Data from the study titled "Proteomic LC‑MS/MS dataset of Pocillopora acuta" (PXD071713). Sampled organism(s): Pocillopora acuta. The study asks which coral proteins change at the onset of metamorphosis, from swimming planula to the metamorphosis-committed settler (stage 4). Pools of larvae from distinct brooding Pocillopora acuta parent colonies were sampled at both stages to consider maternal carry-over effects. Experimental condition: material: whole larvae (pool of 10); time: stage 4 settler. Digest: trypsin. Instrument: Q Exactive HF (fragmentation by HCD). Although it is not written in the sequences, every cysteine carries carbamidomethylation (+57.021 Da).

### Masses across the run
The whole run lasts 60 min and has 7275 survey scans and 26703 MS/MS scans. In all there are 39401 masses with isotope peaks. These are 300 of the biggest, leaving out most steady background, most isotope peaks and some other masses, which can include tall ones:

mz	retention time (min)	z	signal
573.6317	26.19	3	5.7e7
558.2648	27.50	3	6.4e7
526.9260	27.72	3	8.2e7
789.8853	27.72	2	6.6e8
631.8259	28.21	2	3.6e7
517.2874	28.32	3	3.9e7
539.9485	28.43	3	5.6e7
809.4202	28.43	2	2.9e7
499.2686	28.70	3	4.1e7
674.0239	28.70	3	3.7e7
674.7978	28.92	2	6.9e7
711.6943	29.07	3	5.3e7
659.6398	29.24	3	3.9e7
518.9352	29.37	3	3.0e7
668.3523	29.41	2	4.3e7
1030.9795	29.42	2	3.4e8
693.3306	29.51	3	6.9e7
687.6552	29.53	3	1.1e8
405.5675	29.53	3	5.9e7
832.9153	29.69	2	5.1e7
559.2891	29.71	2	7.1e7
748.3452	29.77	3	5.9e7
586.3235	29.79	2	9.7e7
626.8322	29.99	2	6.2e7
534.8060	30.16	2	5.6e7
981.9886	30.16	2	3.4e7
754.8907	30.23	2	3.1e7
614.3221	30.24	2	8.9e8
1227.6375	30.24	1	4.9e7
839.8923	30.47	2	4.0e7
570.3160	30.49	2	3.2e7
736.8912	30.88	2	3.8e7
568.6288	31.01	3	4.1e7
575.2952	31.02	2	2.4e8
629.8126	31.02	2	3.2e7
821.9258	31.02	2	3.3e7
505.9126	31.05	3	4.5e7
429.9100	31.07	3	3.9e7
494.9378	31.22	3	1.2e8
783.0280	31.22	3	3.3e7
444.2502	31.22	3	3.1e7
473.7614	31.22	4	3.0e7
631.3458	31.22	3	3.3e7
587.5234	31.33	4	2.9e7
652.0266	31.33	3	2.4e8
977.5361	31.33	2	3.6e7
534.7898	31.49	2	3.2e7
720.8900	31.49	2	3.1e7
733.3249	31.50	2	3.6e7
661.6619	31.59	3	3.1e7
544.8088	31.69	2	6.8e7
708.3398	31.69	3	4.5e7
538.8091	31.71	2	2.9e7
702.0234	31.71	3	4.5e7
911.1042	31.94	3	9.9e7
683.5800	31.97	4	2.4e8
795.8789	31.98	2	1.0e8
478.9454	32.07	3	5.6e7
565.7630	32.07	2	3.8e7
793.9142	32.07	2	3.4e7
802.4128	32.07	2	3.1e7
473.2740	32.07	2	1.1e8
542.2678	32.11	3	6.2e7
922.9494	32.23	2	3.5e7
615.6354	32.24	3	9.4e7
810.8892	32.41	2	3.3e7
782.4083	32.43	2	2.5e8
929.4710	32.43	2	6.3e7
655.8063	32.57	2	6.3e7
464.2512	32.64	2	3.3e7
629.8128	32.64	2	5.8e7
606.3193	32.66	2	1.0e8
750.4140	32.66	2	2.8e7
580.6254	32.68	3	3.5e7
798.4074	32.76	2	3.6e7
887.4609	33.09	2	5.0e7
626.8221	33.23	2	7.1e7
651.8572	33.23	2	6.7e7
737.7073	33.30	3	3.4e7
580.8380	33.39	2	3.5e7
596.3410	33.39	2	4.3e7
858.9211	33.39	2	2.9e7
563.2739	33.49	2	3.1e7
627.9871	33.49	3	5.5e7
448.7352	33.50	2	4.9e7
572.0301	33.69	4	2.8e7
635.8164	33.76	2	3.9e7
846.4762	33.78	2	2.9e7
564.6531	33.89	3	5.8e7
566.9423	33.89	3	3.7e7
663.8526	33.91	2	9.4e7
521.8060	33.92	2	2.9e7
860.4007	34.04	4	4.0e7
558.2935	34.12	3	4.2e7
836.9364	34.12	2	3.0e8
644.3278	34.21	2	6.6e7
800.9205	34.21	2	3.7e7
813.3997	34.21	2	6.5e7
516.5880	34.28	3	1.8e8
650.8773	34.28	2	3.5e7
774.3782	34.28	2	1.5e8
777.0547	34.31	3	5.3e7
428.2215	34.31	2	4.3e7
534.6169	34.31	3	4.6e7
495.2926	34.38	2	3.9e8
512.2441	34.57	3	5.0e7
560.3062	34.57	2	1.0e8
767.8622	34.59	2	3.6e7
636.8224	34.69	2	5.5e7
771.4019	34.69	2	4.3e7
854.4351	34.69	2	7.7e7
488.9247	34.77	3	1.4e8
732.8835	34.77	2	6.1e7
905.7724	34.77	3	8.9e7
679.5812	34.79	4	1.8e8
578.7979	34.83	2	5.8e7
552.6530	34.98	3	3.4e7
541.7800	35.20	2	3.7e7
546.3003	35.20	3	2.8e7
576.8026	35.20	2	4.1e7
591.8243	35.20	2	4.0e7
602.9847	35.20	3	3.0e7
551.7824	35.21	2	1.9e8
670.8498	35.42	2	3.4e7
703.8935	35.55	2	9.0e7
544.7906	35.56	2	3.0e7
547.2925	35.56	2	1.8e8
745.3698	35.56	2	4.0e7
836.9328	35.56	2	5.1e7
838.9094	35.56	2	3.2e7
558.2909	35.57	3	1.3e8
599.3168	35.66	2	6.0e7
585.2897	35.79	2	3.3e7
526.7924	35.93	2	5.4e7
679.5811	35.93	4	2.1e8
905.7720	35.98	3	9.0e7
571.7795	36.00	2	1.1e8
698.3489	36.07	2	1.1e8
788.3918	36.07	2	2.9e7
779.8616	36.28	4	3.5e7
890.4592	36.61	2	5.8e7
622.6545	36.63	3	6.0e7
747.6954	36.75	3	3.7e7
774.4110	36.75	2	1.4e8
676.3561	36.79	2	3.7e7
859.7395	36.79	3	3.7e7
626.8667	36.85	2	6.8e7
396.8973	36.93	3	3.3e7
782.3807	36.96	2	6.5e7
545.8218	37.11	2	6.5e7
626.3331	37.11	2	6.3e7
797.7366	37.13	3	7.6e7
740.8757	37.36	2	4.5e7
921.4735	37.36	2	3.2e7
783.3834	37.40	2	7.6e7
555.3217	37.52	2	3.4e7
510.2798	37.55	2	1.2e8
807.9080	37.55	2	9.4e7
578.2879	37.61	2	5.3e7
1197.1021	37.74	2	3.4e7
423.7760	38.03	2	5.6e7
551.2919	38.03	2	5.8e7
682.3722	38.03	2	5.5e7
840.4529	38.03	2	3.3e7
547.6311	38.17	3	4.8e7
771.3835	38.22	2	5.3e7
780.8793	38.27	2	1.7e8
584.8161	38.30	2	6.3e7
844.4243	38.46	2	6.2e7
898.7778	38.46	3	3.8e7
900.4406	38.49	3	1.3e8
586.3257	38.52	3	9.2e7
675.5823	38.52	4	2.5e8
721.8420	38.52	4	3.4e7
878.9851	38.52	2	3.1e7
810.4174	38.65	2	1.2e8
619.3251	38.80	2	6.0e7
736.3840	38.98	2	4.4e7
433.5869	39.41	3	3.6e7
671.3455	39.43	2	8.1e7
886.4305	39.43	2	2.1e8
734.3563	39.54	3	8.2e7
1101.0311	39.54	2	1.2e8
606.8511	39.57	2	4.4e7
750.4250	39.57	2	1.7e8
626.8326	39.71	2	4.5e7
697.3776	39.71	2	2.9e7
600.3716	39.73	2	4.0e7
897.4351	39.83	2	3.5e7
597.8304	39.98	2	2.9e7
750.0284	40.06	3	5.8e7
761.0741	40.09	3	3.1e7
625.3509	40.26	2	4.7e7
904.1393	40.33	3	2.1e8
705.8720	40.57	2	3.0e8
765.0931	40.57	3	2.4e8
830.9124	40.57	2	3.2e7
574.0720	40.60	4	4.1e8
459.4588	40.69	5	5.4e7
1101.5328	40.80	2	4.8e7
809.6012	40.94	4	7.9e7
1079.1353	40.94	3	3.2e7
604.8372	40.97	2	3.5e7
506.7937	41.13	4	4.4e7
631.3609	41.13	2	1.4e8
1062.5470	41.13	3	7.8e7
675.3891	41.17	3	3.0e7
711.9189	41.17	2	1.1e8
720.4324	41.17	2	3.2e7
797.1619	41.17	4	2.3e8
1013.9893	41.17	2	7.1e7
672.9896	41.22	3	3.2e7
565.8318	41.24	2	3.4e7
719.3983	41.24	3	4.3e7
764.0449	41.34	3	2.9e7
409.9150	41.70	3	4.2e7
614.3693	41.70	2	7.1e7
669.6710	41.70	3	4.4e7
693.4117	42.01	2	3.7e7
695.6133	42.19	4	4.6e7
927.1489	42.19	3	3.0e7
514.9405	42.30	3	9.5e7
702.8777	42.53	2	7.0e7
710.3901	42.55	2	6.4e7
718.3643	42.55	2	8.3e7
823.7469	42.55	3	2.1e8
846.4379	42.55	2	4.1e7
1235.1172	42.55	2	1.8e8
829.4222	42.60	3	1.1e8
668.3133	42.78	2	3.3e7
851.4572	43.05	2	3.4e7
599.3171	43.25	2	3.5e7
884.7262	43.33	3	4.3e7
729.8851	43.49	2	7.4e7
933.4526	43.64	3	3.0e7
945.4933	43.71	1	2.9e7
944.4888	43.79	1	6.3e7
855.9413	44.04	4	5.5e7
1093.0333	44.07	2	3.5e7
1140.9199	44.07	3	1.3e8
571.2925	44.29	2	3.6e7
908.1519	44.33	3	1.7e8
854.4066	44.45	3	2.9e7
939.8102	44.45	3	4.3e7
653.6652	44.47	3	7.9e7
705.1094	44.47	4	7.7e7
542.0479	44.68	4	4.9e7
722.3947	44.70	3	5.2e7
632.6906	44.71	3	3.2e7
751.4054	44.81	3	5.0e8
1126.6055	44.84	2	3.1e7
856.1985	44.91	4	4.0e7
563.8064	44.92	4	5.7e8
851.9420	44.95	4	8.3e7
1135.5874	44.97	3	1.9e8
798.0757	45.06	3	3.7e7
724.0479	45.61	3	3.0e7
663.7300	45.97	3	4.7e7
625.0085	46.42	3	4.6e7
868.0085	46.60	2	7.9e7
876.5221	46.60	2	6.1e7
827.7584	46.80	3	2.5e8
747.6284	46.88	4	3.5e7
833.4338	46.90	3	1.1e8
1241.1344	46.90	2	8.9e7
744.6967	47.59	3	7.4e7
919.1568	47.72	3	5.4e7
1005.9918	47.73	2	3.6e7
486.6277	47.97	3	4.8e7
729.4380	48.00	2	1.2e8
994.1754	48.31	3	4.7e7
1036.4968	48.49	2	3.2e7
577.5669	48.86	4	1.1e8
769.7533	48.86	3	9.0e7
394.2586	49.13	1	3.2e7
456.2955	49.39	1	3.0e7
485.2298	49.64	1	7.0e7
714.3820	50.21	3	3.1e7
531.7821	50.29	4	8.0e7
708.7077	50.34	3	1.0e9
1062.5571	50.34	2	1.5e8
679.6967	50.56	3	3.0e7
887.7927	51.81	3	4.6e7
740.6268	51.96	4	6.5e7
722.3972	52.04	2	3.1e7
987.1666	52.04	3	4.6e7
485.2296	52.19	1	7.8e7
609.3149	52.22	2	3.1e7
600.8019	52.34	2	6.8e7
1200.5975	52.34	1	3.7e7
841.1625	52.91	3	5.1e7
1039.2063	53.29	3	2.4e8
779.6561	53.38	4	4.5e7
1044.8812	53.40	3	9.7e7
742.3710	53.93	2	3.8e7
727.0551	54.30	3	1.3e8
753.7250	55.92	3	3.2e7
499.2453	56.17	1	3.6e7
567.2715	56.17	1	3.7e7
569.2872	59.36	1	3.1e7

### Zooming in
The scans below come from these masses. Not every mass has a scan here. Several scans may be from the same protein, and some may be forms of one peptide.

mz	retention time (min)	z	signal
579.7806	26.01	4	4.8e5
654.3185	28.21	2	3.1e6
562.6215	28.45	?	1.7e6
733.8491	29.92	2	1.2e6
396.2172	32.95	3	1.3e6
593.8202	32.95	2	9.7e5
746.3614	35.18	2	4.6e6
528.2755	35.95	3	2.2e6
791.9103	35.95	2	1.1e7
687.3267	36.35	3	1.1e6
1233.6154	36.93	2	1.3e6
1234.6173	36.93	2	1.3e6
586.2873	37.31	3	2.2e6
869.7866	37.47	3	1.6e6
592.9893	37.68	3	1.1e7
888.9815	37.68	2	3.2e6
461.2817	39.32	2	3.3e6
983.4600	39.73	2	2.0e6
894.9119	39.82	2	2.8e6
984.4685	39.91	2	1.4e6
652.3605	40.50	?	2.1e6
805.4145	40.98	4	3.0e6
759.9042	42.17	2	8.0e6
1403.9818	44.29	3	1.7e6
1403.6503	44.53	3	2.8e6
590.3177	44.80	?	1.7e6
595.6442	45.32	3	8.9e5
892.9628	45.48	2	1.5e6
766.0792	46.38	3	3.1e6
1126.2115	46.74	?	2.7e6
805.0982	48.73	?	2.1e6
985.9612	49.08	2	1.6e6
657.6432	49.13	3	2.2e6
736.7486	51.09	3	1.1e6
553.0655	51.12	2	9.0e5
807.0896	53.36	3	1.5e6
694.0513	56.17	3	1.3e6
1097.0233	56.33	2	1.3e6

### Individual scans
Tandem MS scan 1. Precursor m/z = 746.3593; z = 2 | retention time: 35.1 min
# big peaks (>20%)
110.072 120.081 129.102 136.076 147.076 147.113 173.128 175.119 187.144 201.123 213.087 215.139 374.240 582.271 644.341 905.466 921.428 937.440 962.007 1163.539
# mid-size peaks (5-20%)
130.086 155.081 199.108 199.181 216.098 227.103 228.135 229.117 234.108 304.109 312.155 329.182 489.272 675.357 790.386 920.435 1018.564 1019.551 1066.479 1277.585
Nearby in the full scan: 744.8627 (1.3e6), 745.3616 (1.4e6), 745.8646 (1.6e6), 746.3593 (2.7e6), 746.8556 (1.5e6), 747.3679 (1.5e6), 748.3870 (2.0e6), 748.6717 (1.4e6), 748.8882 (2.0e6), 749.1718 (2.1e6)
Putative IDs:
1. TLNPEFDWDGAVK, 99%
From: Lipoxygenase domain-containing protein (PMEA_00018297, A0AAU9X799, Pocillopora meandrina)
Explained peaks:
147.113  y1
374.240  y4
489.272  y5
937.440  y8
1066.479  y9
1163.539  y10
582.271  y10 2+
1277.585  y11
215.139  b2
329.182  b3
129.102  y1-H2O
130.086  y1-NH3
312.155  b3-NH3
187.144  a2
199.108  int PE-CO
227.103  int PE
228.135  int LN
120.081  immonium F

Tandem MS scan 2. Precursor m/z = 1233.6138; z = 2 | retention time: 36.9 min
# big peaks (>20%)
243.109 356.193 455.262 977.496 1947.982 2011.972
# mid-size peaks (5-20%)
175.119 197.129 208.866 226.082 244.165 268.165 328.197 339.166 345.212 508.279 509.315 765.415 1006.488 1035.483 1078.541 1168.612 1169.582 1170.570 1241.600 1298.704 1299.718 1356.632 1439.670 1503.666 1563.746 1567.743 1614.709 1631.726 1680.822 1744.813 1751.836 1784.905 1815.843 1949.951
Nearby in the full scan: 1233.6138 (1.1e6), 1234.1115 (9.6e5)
Putative IDs:
1. NQLVPVAIQM[+15.9949]DYTPDSAVYTPK, 99%
From: Lipoxygenase domain-containing protein (PMEA_00018297, A0AAU9X799, Pocillopora meandrina)
Explained peaks:
244.165  y2
345.212  y3
508.279  y4
765.415  y7
977.496  y9
1078.541  y10
1241.600  y11
1356.632  y12
1503.666  y13
1631.726  y14
1744.813  y15
1815.843  y16
2011.972  y18
1006.488  y18 2+
243.109  b2
356.193  b3
455.262  b4
1439.670  y13-CH4SO
1614.709  y14-NH3
1680.822  y15-CH4SO
1947.982  y18-CH4SO
226.082  b2-NH3
339.166  b3-NH3
328.197  a3
197.129  int VP
268.165  int PVA

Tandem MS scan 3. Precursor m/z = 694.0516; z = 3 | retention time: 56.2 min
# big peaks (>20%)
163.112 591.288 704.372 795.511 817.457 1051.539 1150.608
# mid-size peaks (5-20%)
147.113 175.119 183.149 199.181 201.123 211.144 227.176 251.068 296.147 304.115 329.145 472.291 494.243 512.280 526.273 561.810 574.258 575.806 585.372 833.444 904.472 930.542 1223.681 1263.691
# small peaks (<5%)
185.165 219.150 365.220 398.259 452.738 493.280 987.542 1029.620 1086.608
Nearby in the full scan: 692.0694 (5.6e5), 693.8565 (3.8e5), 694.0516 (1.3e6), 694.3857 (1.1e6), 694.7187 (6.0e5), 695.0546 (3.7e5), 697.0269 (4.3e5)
Putative IDs:
1. AM[+15.9949]APHPLVAFVLLLPFGDR, 99%
From: Cytochrome P450 (PMEA_00023698, A0AAU9XGL5, Pocillopora meandrina)
Explained peaks:
175.119  y1
591.288  y5
296.147  y5 2+
704.372  y6
817.457  y7
930.542  y8
904.472  b9
452.738  b9 2+
1051.539  b10
526.273  b10 2+
1150.608  b11
575.806  b11 2+
1263.691  b12
574.258  y5-NH3
987.542  b10-CH4SO
1086.608  b11-CH4SO
183.149  int PL-CO
199.181  int LL-CO
211.144  int PL
227.176  int LL

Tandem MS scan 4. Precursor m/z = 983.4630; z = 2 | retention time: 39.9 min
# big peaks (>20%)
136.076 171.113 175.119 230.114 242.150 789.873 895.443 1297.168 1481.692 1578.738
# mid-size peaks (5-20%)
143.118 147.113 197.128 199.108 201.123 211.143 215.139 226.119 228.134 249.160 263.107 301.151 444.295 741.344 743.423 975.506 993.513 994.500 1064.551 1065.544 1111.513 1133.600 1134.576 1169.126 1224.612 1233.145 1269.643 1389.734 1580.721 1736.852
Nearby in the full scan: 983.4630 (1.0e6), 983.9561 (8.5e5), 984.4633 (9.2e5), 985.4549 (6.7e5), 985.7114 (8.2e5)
Putative IDs:
1. TQASPPCLTDWLNSGYR, 99%
From: RNMT-activating mini protein (pdam_00017912, A0A3M6TDD5, Pocillopora damicornis)
Explained peaks:
175.119  y1
895.443  y7
1111.513  y9
1224.612  y10
1481.692  y12
741.344  y12 2+
1578.738  y13
789.873  y13 2+
230.114  b2
301.151  b3
197.128  int LT-H2O
215.139  int LT
228.134  int LN
136.076  immonium Y

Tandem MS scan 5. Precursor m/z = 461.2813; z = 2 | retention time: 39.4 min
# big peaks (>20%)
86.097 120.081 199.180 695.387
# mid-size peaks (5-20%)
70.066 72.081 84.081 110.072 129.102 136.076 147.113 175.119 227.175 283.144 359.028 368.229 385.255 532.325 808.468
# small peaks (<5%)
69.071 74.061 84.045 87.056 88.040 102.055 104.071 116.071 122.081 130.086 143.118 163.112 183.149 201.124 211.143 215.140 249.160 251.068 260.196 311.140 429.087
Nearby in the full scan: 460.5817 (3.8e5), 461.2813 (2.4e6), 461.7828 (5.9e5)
Putative IDs:
1. LIYFPLR, 99%
From: Glutathione transferase (pdam_00021223, A0A3M6TQM7, Pocillopora damicornis)
Explained peaks:
175.119  y1
385.255  y3
532.325  y4
695.387  y5
808.468  y6
227.175  b2
368.229  y3-NH3
199.180  a2
183.149  int PL-CO
211.143  int PL
283.144  int YF-CO
311.140  int YF
70.066  immonium P
86.097  immonium L/I
120.081  immonium F
136.076  immonium Y

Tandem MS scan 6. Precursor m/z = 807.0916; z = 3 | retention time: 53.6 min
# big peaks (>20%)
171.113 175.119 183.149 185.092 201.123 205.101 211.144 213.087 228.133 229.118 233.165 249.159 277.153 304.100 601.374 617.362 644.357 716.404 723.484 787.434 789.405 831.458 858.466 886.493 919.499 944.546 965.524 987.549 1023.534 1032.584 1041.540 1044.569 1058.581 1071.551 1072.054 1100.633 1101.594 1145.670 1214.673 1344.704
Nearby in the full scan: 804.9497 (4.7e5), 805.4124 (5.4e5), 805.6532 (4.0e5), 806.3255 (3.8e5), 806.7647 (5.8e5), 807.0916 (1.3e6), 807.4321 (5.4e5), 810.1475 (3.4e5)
Putative IDs:
1. YLPDPLDFDKIGSVAADIIAER with an M+1 precursor, 90%
From: Cytochrome P450 (PMEA_00023698, A0AAU9XGL5, Pocillopora meandrina)
Explained peaks:
175.119  y1
601.374  y5
716.404  y6
787.434  y7
858.466  y8
1044.569  y10
1101.594  y11
1214.673  y12
965.524  y18 2+
1071.551  y20 2+
277.153  b2
249.159  a2
1072.054  y20 2+ M+1

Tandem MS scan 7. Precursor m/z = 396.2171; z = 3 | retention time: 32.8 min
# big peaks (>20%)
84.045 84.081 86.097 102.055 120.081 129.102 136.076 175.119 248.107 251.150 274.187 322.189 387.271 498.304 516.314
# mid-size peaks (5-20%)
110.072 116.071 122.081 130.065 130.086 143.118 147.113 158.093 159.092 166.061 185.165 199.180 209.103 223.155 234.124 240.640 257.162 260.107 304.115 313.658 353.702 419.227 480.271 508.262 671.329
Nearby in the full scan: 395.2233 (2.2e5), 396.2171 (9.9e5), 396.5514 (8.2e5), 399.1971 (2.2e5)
Putative IDs:
1. LHAWYELVR, 99%
From: Glutathione transferase (pdam_00021223, A0A3M6TQM7, Pocillopora damicornis)
Explained peaks:
175.119  y1
274.187  y2
387.271  y3
516.314  y4
251.150  b2
322.189  b3
508.262  b4
671.329  b5
158.093  y1-NH3
257.162  y2-NH3
498.304  y4-H2O
223.155  a2
480.271  a4
209.103  int HA
84.045  immonium E-H2O
86.097  immonium L/I
102.055  immonium E
110.072  immonium H
136.076  immonium Y
159.092  immonium W

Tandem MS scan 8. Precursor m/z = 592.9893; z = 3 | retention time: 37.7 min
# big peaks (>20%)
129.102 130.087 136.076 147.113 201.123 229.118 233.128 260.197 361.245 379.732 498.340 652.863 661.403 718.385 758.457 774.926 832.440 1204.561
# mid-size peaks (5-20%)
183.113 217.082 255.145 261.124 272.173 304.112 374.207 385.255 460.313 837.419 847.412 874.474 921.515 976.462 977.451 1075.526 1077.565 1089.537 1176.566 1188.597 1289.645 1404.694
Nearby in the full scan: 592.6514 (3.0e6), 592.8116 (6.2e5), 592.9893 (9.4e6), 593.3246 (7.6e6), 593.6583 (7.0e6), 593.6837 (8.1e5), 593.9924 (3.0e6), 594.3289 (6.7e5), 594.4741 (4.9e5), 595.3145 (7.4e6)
Putative IDs:
1. EKYGYLTYPYLIPR with an M+1 precursor, 90%
From: Lipoxygenase domain-containing protein (PMEA_00018297, A0AAU9X799, Pocillopora meandrina)
Explained peaks:
272.173  y2
385.255  y3
498.340  y4
661.403  y5
758.457  y6
379.732  y6 2+
921.515  y7
255.145  y2-NH3
837.419  b7-H2O
374.207  int PYL
136.076  immonium Y

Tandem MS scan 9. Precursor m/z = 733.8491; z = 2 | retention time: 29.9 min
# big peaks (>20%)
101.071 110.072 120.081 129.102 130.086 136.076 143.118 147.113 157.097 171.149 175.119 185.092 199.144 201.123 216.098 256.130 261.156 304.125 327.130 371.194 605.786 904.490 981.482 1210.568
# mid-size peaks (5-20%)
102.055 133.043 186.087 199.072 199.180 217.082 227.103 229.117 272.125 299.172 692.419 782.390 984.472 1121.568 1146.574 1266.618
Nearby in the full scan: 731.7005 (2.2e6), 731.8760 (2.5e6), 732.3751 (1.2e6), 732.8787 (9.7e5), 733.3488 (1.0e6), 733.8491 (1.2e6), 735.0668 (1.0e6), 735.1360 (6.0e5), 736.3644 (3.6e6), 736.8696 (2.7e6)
Putative IDs:
1. SPAPEFVM[+15.9949]EVTDK with an M+1 precursor, 70%
From: UTP--glucose-1-phosphate uridylyltransferase (pdam_00013820, A0A3M6T7K8, Pocillopora damicornis), if the peptide is right
Explained peaks:
147.113  y1
984.472  y8
1210.568  y10
605.786  y10 2+
185.092  b2
256.130  b3
129.102  y1-H2O
130.086  y1-NH3
1146.574  y10-CH4SO
157.097  a2
102.055  immonium E
120.081  immonium F

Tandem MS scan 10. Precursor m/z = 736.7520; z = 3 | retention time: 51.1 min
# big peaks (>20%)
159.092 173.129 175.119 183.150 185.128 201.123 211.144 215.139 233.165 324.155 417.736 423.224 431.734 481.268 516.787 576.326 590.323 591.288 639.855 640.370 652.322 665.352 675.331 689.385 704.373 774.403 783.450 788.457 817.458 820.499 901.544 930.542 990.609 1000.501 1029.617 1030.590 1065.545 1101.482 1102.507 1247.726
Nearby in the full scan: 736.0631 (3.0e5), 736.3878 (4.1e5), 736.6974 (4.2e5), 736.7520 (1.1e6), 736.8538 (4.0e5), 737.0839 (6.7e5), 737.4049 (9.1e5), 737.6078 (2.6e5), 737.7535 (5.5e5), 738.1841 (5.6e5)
Relative to scan 3, the neutral mass is about 128.10 Da heavier. The peaks in common include scan 3's y1, y5, y6, y7 and y8. Shifted by that mass, divided by the ion's charge: that scan's b9 2+ to 516.787 (b10 2+ here), b10 2+ to 590.323 (b11 2+ here), b11 2+ to 639.855 (b12 2+ here).
Putative IDs:
1. KAM[+15.9949]APHPLVAFVLLLPFGDR, 99%
From: Cytochrome P450 (PMEA_00023698, A0AAU9XGL5, Pocillopora meandrina)
Explained peaks:
175.119  y1
591.288  y5
704.373  y6
817.458  y7
930.542  y8
1029.617  y9
1247.726  y11
652.322  b6
431.734  b8 2+
481.268  b9 2+
516.787  b10 2+
590.323  b11 2+
639.855  b12 2+
423.224  b8-NH3 2+
183.150  int PL-CO
211.144  int PL

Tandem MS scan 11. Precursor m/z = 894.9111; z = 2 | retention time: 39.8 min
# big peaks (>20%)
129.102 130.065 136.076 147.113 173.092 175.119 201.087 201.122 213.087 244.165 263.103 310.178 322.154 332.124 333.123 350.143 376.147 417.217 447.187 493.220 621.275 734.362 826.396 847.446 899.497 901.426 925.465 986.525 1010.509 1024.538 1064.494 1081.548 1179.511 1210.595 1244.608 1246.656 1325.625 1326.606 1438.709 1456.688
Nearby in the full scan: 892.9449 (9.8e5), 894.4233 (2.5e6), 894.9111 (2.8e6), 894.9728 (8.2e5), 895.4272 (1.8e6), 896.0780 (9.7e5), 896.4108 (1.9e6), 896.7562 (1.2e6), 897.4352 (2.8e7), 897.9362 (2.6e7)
Putative IDs:
1. FDSLFDYGNELEDPK, 90%
From: Lipoxygenase domain-containing protein (PMEA_00018297, A0AAU9X799, Pocillopora meandrina)
Explained peaks:
147.113  y1
244.165  y2
901.426  y8
1064.494  y9
1179.511  y10
263.103  b2
129.102  y1-H2O
826.396  y7-H2O
332.124  b3-H2O
136.076  immonium Y

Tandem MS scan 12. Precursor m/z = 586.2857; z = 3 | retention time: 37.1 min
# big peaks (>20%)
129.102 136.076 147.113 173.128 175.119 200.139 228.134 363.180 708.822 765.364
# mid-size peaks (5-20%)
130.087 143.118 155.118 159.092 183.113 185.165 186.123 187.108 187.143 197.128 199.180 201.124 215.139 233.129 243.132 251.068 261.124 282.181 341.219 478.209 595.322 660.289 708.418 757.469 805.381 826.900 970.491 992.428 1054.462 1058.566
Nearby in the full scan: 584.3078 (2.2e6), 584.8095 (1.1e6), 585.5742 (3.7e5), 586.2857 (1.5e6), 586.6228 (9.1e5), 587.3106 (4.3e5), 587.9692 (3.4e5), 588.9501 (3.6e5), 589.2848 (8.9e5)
Putative IDs:
1. NLLPYFPYRDDGMR, 90%
From: Lipoxygenase domain-containing protein (PMEA_00018297, A0AAU9X799, Pocillopora meandrina)
Explained peaks:
175.119  y1
363.180  y3
478.209  y4
660.289  y10 2+
708.822  y11 2+
765.364  y12 2+
228.134  b2
341.219  b3
992.428  y8-NH3
200.139  a2
233.129  int PY-CO
261.124  int PY
136.076  immonium Y

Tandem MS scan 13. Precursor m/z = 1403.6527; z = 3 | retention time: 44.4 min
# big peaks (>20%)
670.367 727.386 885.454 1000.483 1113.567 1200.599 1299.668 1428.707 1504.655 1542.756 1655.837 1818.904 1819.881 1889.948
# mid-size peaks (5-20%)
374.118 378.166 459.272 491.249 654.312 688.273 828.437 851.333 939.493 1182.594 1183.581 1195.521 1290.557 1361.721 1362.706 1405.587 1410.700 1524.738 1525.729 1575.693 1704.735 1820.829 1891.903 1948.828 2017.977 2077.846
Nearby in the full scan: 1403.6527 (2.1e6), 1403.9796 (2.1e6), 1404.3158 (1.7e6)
Putative IDs:
1. YVDLYYKDDDDVAEDEELQAYINEVSLDGTGPNGGIGR with an M+1 precursor, 99%
From: Lipoxygenase domain-containing protein (PMEA_00018297, A0AAU9X799, Pocillopora meandrina)
Explained peaks:
459.272  y5
670.367  y7
727.386  y8
828.437  y9
885.454  y10
1000.483  y11
1113.567  y12
1200.599  y13
1299.668  y14
1428.707  y15
1542.756  y16
1655.837  y17
1818.904  y18
1889.948  y19
2017.977  y20
378.166  b3
491.249  b4
654.312  b5
1290.557  b10
1405.587  b11
1504.655  b12
1575.693  b13
1704.735  b14
1948.828  b16
2077.846  b17
1195.521  b20 2+
1182.594  y13-H2O
1183.581  y13-NH3
1410.700  y15-H2O
1524.738  y16-H2O
1525.729  y16-NH3
374.118  int EDE

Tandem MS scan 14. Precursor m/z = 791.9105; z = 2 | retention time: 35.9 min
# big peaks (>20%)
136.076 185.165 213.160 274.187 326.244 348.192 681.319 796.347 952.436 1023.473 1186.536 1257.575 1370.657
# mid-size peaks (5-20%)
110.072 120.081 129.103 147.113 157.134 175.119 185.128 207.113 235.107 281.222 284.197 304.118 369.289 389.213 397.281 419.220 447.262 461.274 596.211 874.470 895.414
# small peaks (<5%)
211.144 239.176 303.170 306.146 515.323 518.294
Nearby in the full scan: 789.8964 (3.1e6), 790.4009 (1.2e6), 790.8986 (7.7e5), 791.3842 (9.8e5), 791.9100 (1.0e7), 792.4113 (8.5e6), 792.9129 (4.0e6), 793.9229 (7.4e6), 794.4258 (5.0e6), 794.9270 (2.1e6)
Putative IDs:
1. LVLAYAGVDYEDVR, 99%
From: Glutathione transferase (pdam_00021223, A0A3M6TQM7, Pocillopora damicornis)
Explained peaks:
175.119  y1
274.187  y2
389.213  y3
681.319  y5
796.347  y6
895.414  y7
952.436  y8
1023.473  y9
1186.536  y10
1257.575  y11
1370.657  y12
213.160  b2
326.244  b3
397.281  b4
185.165  a2
157.134  int LA-CO
185.128  int LA
207.113  int AY-CO
235.107  int AY
284.197  int VLA
306.146  int AYA
348.192  int LAY
447.262  int VLAY
136.076  immonium Y

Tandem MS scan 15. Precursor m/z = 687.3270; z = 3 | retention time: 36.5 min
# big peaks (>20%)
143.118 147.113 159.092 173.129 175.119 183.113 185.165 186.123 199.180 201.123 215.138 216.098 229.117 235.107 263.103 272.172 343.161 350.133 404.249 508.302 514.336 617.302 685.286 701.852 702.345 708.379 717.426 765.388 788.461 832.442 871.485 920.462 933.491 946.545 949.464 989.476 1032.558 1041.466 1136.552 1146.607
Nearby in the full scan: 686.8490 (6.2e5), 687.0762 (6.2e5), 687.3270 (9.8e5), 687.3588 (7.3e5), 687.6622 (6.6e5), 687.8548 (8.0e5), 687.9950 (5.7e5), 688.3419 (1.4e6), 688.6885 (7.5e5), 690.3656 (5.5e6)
Putative IDs:
1. FDSLFDYGNELEDPKAAK with an M+1 precursor, 70%
From: Lipoxygenase domain-containing protein (PMEA_00018297, A0AAU9X799, Pocillopora meandrina), if the peptide is right
Explained peaks:
147.113  y1
514.336  y5
871.485  y8
263.103  b2
350.133  b3
201.123  y2-NH3
235.107  a2

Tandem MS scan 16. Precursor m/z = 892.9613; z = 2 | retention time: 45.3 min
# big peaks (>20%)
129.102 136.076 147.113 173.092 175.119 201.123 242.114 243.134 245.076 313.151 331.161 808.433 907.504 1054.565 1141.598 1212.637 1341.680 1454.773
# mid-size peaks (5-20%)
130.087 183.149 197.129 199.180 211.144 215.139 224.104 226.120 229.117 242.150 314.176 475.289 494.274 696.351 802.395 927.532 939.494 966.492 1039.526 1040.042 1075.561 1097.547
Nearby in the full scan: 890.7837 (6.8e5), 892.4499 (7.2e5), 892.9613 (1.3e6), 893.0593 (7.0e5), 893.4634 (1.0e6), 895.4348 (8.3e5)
Putative IDs:
1. ATSAIEASFVNSLATFR, 99%
From: Lipoxygenase domain-containing protein (PMEA_00018297, A0AAU9X799, Pocillopora meandrina)
Explained peaks:
175.119  y1
494.274  y4
808.433  y7
907.504  y8
1054.565  y9
1141.598  y10
1212.637  y11
1341.680  y12
1454.773  y13
173.092  b2
331.161  b4
242.114  b3-H2O
313.151  b4-H2O
201.123  int SL
215.139  int IE-CO
243.134  int IE

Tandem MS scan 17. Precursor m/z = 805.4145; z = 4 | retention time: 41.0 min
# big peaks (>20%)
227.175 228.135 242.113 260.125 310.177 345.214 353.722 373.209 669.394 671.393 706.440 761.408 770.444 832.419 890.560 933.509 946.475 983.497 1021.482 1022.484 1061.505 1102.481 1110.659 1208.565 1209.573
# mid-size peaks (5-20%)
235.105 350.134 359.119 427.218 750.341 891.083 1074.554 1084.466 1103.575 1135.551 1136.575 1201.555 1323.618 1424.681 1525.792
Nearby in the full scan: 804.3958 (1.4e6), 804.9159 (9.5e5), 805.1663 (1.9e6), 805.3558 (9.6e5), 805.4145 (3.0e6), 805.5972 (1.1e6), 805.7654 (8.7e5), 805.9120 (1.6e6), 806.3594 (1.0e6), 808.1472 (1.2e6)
Putative IDs:
1. IISHLTIAHAAVNYQMSDYASFIPNLPTK with an M+3 precursor, 35%
2. IISHLTIAHAAVNYQM[+15.9949]SDYASFVPNLPTK with an M+1 precursor, 15%
Different peptides fit this precursor.
From: Lipoxygenase domain-containing protein (PMEA_00018297, A0AAU9X799, Pocillopora meandrina), if the peptide is right
Explained peaks, assuming the first:
345.214  y3
669.394  y6
227.175  b2
983.497  b18 2+
1135.551  b21-NH3 2+
350.134  int DYA

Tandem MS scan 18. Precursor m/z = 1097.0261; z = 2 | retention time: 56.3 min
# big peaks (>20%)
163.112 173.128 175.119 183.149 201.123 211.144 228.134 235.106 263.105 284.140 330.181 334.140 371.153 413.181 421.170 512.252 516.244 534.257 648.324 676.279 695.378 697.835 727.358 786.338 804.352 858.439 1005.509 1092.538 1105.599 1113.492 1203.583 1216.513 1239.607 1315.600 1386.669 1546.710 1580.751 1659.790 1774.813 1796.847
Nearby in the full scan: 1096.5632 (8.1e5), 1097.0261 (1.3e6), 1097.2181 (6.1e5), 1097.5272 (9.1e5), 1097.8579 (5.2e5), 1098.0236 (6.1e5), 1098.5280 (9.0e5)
Putative IDs:
1. LSFADICFFSFYNSYIAK, 99%
From: Glutathione transferase (pdam_00021223, A0A3M6TQM7, Pocillopora damicornis)
Explained peaks:
695.378  y6
858.439  y7
1005.509  y8
1092.538  y9
1239.607  y10
1386.669  y11
1546.710  y12
1659.790  y13
1774.813  y14
201.123  b2
534.257  b5
330.181  b3-H2O
516.244  b5-H2O
173.128  a2
235.106  int SF
334.140  int FAD
421.170  int SFAD

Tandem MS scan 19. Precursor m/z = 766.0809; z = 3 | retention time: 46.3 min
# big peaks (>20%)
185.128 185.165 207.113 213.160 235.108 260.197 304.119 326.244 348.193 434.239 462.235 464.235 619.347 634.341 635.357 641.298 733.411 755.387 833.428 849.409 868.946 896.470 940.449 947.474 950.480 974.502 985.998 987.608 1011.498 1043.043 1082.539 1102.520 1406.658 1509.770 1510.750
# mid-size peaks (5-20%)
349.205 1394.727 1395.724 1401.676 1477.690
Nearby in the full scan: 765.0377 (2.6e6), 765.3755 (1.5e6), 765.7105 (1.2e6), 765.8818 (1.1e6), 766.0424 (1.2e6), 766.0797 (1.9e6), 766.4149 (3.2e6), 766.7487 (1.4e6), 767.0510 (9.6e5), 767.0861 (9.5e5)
Against scan 14, the neutral mass is about 713.41 Da heavier. Shared peaks include scan 14's b2 and b3. Moved by the same mass: scan 14's y2 to 987.608 (y8 here), y5 to 1394.727 (y11 here), y6 to 1509.770 (y12 here).
Putative IDs:
1. LVLAYAGVDYEDVRIPFDLK, 99%
From: Glutathione transferase (pdam_00021223, A0A3M6TQM7, Pocillopora damicornis)
Explained peaks:
260.197  y2
619.347  y5
987.608  y8
1394.727  y11
1509.770  y12
755.387  y12 2+
833.428  y14 2+
868.946  y15 2+
950.480  y16 2+
985.998  y17 2+
213.160  b2
326.244  b3
185.165  a2
185.128  int LA
207.113  int AY-CO
235.108  int AY
348.193  int LAY
1395.724  y11 M+1

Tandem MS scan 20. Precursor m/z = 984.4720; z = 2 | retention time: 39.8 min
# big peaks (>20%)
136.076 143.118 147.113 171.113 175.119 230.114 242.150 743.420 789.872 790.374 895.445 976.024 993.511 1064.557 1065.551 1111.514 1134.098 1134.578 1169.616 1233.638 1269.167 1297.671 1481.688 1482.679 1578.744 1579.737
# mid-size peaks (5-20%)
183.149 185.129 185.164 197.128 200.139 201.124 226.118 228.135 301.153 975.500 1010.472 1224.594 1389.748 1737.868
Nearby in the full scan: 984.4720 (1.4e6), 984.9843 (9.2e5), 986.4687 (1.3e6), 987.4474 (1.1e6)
Putative IDs:
1. TQASPPCLTDWLNSGYR with an M+2 precursor, 90%
From: RNMT-activating mini protein (pdam_00017912, A0A3M6TDD5, Pocillopora damicornis)
Explained peaks:
175.119  y1
895.445  y7
1010.472  y8
1111.514  y9
1224.594  y10
1481.688  y12
1578.744  y13
789.872  y13 2+
230.114  b2
301.153  b3
136.076  immonium Y
790.374  y13 2+ M+1
1482.679  y12 M+1
1579.737  y13 M+1

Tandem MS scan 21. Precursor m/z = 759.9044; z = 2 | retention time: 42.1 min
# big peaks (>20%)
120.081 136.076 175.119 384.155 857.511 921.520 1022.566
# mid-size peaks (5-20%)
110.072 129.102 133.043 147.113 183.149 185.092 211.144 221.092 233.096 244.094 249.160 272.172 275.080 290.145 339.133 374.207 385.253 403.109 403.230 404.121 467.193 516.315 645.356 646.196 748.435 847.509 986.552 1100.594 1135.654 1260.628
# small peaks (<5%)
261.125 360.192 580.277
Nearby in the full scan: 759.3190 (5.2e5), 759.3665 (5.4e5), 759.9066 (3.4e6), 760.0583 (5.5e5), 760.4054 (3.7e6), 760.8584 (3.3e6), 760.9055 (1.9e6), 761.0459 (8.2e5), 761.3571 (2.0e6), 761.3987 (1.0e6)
Putative IDs:
1. YGYLTYPYLIPR, 99%
From: Lipoxygenase domain-containing protein (PMEA_00018297, A0AAU9X799, Pocillopora meandrina)
Explained peaks:
175.119  y1
272.172  y2
385.253  y3
921.520  y7
1022.566  y8
1135.654  y9
221.092  b2
384.155  b3
580.277  b5-H2O
183.149  int IP-CO
211.144  int IP
261.125  int YP
374.207  int PYL
136.076  immonium Y
Likely also present: EMCNEVLELIDR (2+), giving y2 290.145, y3 403.230, y4 516.315, y5 645.356, y7 857.511, y8 986.552, y9 1100.594, y10 1260.628

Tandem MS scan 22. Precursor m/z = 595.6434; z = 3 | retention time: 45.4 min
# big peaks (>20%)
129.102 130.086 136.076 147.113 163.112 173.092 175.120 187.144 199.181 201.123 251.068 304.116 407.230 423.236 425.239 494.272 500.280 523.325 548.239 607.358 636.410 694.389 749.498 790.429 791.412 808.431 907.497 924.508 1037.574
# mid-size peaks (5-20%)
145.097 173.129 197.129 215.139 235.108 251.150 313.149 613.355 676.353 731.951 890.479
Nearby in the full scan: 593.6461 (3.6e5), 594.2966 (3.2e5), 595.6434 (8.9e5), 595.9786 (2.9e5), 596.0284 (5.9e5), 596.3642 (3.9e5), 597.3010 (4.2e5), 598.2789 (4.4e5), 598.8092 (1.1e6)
The same neutral mass as scan 16, in a different charge state and at about the same time. Shared peaks include scan 16's b2, y1, y4, y7 and y8.
Putative IDs:
1. ATSAIEASFVNSLATFR, 99%
From: Lipoxygenase domain-containing protein (PMEA_00018297, A0AAU9X799, Pocillopora meandrina)
Explained peaks:
175.120  y1
423.236  y3
494.272  y4
607.358  y5
694.389  y6
808.431  y7
907.497  y8
173.092  b2
790.429  y7-H2O
791.412  y7-NH3
890.479  y8-NH3
313.149  b4-H2O
145.097  a2

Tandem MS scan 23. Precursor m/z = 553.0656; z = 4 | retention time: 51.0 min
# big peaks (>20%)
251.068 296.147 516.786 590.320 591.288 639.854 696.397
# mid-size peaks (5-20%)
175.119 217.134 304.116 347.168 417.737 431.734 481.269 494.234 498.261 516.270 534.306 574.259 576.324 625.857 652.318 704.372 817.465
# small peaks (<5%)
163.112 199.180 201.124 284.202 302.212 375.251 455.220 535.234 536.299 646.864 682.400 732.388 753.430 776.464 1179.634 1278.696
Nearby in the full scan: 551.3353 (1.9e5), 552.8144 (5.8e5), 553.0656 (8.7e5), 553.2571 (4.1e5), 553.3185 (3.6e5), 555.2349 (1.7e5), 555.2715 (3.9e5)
Putative IDs:
1. KAM[+15.9949]APHPLVAFVLLLPFGDR with an M+1 precursor, 95%
From: Cytochrome P450 (PMEA_00023698, A0AAU9XGL5, Pocillopora meandrina)
Explained peaks:
175.119  y1
494.234  y4
591.288  y5
296.147  y5 2+
704.372  y6
652.318  b6
431.734  b8 2+
481.269  b9 2+
516.786  b10 2+
1179.634  b11
590.320  b11 2+
1278.696  b12
639.854  b12 2+
696.397  b13 2+
574.259  y5-NH3

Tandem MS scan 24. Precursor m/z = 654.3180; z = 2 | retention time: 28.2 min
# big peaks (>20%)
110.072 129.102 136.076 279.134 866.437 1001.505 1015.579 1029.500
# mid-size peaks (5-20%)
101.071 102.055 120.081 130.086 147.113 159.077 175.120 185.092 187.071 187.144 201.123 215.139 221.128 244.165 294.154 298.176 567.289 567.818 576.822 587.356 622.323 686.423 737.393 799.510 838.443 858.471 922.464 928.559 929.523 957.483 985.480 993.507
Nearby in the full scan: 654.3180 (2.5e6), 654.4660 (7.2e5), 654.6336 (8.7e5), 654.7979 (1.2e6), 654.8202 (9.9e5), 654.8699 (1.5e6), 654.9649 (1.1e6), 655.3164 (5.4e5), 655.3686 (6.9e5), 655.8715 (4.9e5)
Putative IDs:
1. TPRPDLGEYPY, 90%
From: Glutathione transferase (pdam_00021223, A0A3M6TQM7, Pocillopora damicornis)
Explained peaks:
279.134  y2
567.289  b5
737.393  b7
866.437  b8
1029.500  b9
838.443  a8
1001.505  a9
159.077  int GE-CO
187.071  int GE
102.055  immonium E
136.076  immonium Y

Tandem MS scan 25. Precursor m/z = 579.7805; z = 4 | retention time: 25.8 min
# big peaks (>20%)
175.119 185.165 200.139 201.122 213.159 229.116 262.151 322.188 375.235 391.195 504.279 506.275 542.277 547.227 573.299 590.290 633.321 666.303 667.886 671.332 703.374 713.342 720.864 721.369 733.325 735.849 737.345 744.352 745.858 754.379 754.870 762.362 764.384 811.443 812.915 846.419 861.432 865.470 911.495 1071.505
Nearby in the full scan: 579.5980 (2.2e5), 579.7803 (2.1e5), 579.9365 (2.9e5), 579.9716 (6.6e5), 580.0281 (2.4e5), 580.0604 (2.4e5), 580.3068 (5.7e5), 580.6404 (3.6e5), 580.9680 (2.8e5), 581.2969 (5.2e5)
Putative IDs:
1. TRCEVSLPQHVNSAACMSLR, 99%
From: Lipoxygenase domain-containing protein (PMEA_00018297, A0AAU9X799, Pocillopora meandrina)
Explained peaks:
175.119  y1
375.235  y3
506.275  y4
666.303  y5
737.345  y6
735.849  y13 2+
547.227  b4
733.325  b6
846.419  b7
1071.505  b9
754.870  b13 2+
745.858  b13-H2O 2+

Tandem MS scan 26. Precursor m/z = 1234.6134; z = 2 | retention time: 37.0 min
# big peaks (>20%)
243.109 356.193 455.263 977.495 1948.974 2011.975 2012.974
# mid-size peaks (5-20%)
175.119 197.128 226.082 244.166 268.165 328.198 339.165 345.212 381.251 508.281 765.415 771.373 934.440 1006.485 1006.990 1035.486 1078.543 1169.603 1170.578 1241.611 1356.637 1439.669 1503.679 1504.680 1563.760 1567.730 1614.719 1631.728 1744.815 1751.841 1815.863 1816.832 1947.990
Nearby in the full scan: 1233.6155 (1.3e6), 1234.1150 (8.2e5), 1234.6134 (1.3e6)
Putative IDs:
1. NQLVPVAIQM[+15.9949]DYTPDSAVYTPK with an M+2 precursor, 99%
From: Lipoxygenase domain-containing protein (PMEA_00018297, A0AAU9X799, Pocillopora meandrina)
Explained peaks:
244.166  y2
345.212  y3
508.281  y4
765.415  y7
977.495  y9
1078.543  y10
1241.611  y11
1356.637  y12
1503.679  y13
1631.728  y14
1744.815  y15
1815.863  y16
2011.975  y18
1006.485  y18 2+
243.109  b2
356.193  b3
455.263  b4
1439.669  y13-CH4SO
1567.730  y14-CH4SO
1614.719  y14-NH3
1751.841  y16-CH4SO
226.082  b2-NH3
339.165  b3-NH3
328.198  a3
197.128  int VP
268.165  int PVA
381.251  int PVAI
1006.990  y18 2+ M+1
1504.680  y13 M+1
2012.974  y18 M+1

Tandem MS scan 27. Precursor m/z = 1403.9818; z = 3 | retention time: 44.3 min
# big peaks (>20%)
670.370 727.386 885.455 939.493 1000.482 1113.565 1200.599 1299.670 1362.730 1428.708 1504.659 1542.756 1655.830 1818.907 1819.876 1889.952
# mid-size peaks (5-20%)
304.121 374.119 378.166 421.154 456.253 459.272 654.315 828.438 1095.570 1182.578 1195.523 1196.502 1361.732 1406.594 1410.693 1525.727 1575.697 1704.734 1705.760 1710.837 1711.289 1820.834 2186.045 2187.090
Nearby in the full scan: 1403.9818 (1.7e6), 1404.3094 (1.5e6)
Putative IDs:
1. YVDLYYKDDDDVAEDEELQAYINEVSLDGTGPNGGIGR with an M+2 precursor, 99%
From: Lipoxygenase domain-containing protein (PMEA_00018297, A0AAU9X799, Pocillopora meandrina)
Explained peaks:
459.272  y5
670.370  y7
727.386  y8
828.438  y9
885.455  y10
1000.482  y11
1113.565  y12
1200.599  y13
1299.670  y14
1428.708  y15
1542.756  y16
1655.830  y17
1818.907  y18
1889.952  y19
378.166  b3
654.315  b5
1504.659  b12
1575.697  b13
1704.734  b14
1195.523  b20 2+
1095.570  y12-H2O
1182.578  y13-H2O
1410.693  y15-H2O
1525.727  y16-NH3
374.119  int EDE

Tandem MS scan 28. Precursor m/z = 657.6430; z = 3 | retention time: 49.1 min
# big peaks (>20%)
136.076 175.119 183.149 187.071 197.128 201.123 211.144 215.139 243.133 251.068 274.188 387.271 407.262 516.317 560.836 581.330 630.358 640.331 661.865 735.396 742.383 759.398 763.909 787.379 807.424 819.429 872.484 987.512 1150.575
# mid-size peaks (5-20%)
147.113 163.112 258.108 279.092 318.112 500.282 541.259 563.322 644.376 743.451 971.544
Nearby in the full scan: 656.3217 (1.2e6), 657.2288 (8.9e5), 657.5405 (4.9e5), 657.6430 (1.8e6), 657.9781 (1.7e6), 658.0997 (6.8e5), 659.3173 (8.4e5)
Putative IDs:
1. ADMFAEGVYDLENEIVR, 99%
From: Glutathione transferase (pdam_00021223, A0A3M6TQM7, Pocillopora damicornis)
Explained peaks:
175.119  y1
274.188  y2
387.271  y3
516.317  y4
630.358  y5
759.398  y6
872.484  y7
987.512  y8
1150.575  y9
187.071  b2
318.112  b3
215.139  int LE-CO
243.133  int LE
258.108  int AEG
136.076  immonium Y

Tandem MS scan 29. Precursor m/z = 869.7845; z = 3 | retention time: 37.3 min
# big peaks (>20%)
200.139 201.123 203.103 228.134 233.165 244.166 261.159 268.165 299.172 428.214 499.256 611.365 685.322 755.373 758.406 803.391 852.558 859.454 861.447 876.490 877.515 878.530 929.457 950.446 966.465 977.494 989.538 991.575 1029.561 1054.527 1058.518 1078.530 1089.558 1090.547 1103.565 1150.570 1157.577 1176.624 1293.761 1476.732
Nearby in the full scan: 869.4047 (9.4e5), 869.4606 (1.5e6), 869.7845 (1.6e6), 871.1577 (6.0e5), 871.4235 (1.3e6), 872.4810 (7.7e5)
Putative IDs:
1. RNQLVPVAIQMDYTPDSAVYTPK with an M+1 precursor, 60%
From: Lipoxygenase domain-containing protein (PMEA_00018297, A0AAU9X799, Pocillopora meandrina), if the peptide is right
Explained peaks:
244.166  y2
977.494  y9
1078.530  y10
611.365  b5
878.530  b8

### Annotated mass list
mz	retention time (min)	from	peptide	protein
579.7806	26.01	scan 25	TRCEVSLPQHVNSAACMSLR	Lipoxygenase domain-containing protein (A0AAU9X799)
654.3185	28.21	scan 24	TPRPDLGEYPY	Glutathione transferase (A0A3M6TQM7)
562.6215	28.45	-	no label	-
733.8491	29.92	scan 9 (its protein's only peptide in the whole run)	SPAPEFVM[+15.9949]EVTDK with an M+1 precursor (uncertain)	UTP--glucose-1-phosphate uridylyltransferase (A0A3M6T7K8), if the peptide is right (rests on one peptide)
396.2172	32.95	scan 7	LHAWYELVR	Glutathione transferase (A0A3M6TQM7)
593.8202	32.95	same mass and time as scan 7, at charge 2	LHAWYELVR	Glutathione transferase (A0A3M6TQM7)
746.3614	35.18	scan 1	TLNPEFDWDGAVK	Lipoxygenase domain-containing protein (A0AAU9X799)
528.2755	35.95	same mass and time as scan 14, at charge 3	LVLAYAGVDYEDVR	Glutathione transferase (A0A3M6TQM7)
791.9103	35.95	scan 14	LVLAYAGVDYEDVR	Glutathione transferase (A0A3M6TQM7)
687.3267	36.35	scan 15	FDSLFDYGNELEDPKAAK with an M+1 precursor (uncertain)	Lipoxygenase domain-containing protein (A0AAU9X799), if the peptide is right
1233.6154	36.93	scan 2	NQLVPVAIQM[+15.9949]DYTPDSAVYTPK	Lipoxygenase domain-containing protein (A0AAU9X799)
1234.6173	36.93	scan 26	NQLVPVAIQM[+15.9949]DYTPDSAVYTPK with an M+2 precursor	Lipoxygenase domain-containing protein (A0AAU9X799)
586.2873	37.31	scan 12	NLLPYFPYRDDGMR	Lipoxygenase domain-containing protein (A0AAU9X799)
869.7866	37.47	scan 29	RNQLVPVAIQMDYTPDSAVYTPK with an M+1 precursor (uncertain)	Lipoxygenase domain-containing protein (A0AAU9X799), if the peptide is right
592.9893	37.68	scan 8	EKYGYLTYPYLIPR with an M+1 precursor	Lipoxygenase domain-containing protein (A0AAU9X799)
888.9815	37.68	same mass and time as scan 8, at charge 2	EKYGYLTYPYLIPR with an M+1 precursor	Lipoxygenase domain-containing protein (A0AAU9X799)
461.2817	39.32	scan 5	LIYFPLR	Glutathione transferase (A0A3M6TQM7)
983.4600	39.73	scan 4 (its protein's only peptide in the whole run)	TQASPPCLTDWLNSGYR	RNMT-activating mini protein (A0A3M6TDD5) (rests on one peptide)
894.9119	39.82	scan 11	FDSLFDYGNELEDPK	Lipoxygenase domain-containing protein (A0AAU9X799)
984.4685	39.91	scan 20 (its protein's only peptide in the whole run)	TQASPPCLTDWLNSGYR with an M+2 precursor	RNMT-activating mini protein (A0A3M6TDD5) (rests on one peptide)
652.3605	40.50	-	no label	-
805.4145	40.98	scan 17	IISHLTIAHAAVNYQMSDYASFIPNLPTK with an M+3 precursor (only a guess)	Lipoxygenase domain-containing protein (A0AAU9X799), if the peptide is right
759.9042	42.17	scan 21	YGYLTYPYLIPR	Lipoxygenase domain-containing protein (A0AAU9X799)
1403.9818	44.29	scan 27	YVDLYYKDDDDVAEDEELQAYINEVSLDGTGPNGGIGR with an M+2 precursor	Lipoxygenase domain-containing protein (A0AAU9X799)
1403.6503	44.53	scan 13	YVDLYYKDDDDVAEDEELQAYINEVSLDGTGPNGGIGR with an M+1 precursor	Lipoxygenase domain-containing protein (A0AAU9X799)
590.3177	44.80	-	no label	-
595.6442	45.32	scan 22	ATSAIEASFVNSLATFR	Lipoxygenase domain-containing protein (A0AAU9X799)
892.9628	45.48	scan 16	ATSAIEASFVNSLATFR	Lipoxygenase domain-containing protein (A0AAU9X799)
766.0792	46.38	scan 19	LVLAYAGVDYEDVRIPFDLK	Glutathione transferase (A0A3M6TQM7)
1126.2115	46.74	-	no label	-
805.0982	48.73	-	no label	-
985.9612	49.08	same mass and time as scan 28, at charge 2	ADMFAEGVYDLENEIVR	Glutathione transferase (A0A3M6TQM7)
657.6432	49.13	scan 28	ADMFAEGVYDLENEIVR	Glutathione transferase (A0A3M6TQM7)
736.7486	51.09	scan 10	KAM[+15.9949]APHPLVAFVLLLPFGDR	Cytochrome P450 (A0AAU9XGL5)
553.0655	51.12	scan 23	KAM[+15.9949]APHPLVAFVLLLPFGDR with an M+1 precursor	Cytochrome P450 (A0AAU9XGL5)
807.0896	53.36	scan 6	YLPDPLDFDKIGSVAADIIAER with an M+1 precursor	Cytochrome P450 (A0AAU9XGL5)
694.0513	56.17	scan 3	AM[+15.9949]APHPLVAFVLLLPFGDR	Cytochrome P450 (A0AAU9XGL5)
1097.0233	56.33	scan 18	LSFADICFFSFYNSYIAK	Glutathione transferase (A0A3M6TQM7)

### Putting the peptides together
- Scans 1, 2, 8, 11, 12, 13, 16, 21, 22, 25, 26 and 27: 9 peptides of Lipoxygenase domain-containing protein (PMEA_00018297, A0AAU9X799, Pocillopora meandrina). These scans cover residues 13-32, 187-199, 262-283, 404-417, 429-466, 536-567 and 595-608 of its 616 residues. Scans 15, 17 and 29 may belong here too.
- Scans 3, 6, 10 and 23: 3 peptides of Cytochrome P450 (PMEA_00023698, A0AAU9XGL5, Pocillopora meandrina). These scans cover residues 218-237 and 241-262 of its 1445 residues.
- Scans 5, 7, 14, 18, 19, 24 and 28: 7 peptides of Glutathione transferase (pdam_00021223, A0A3M6TQM7, Pocillopora damicornis). These scans cover residues 21-40, 95-111, 155-172, 241-247, 422-430 and 441-451 of its 451 residues.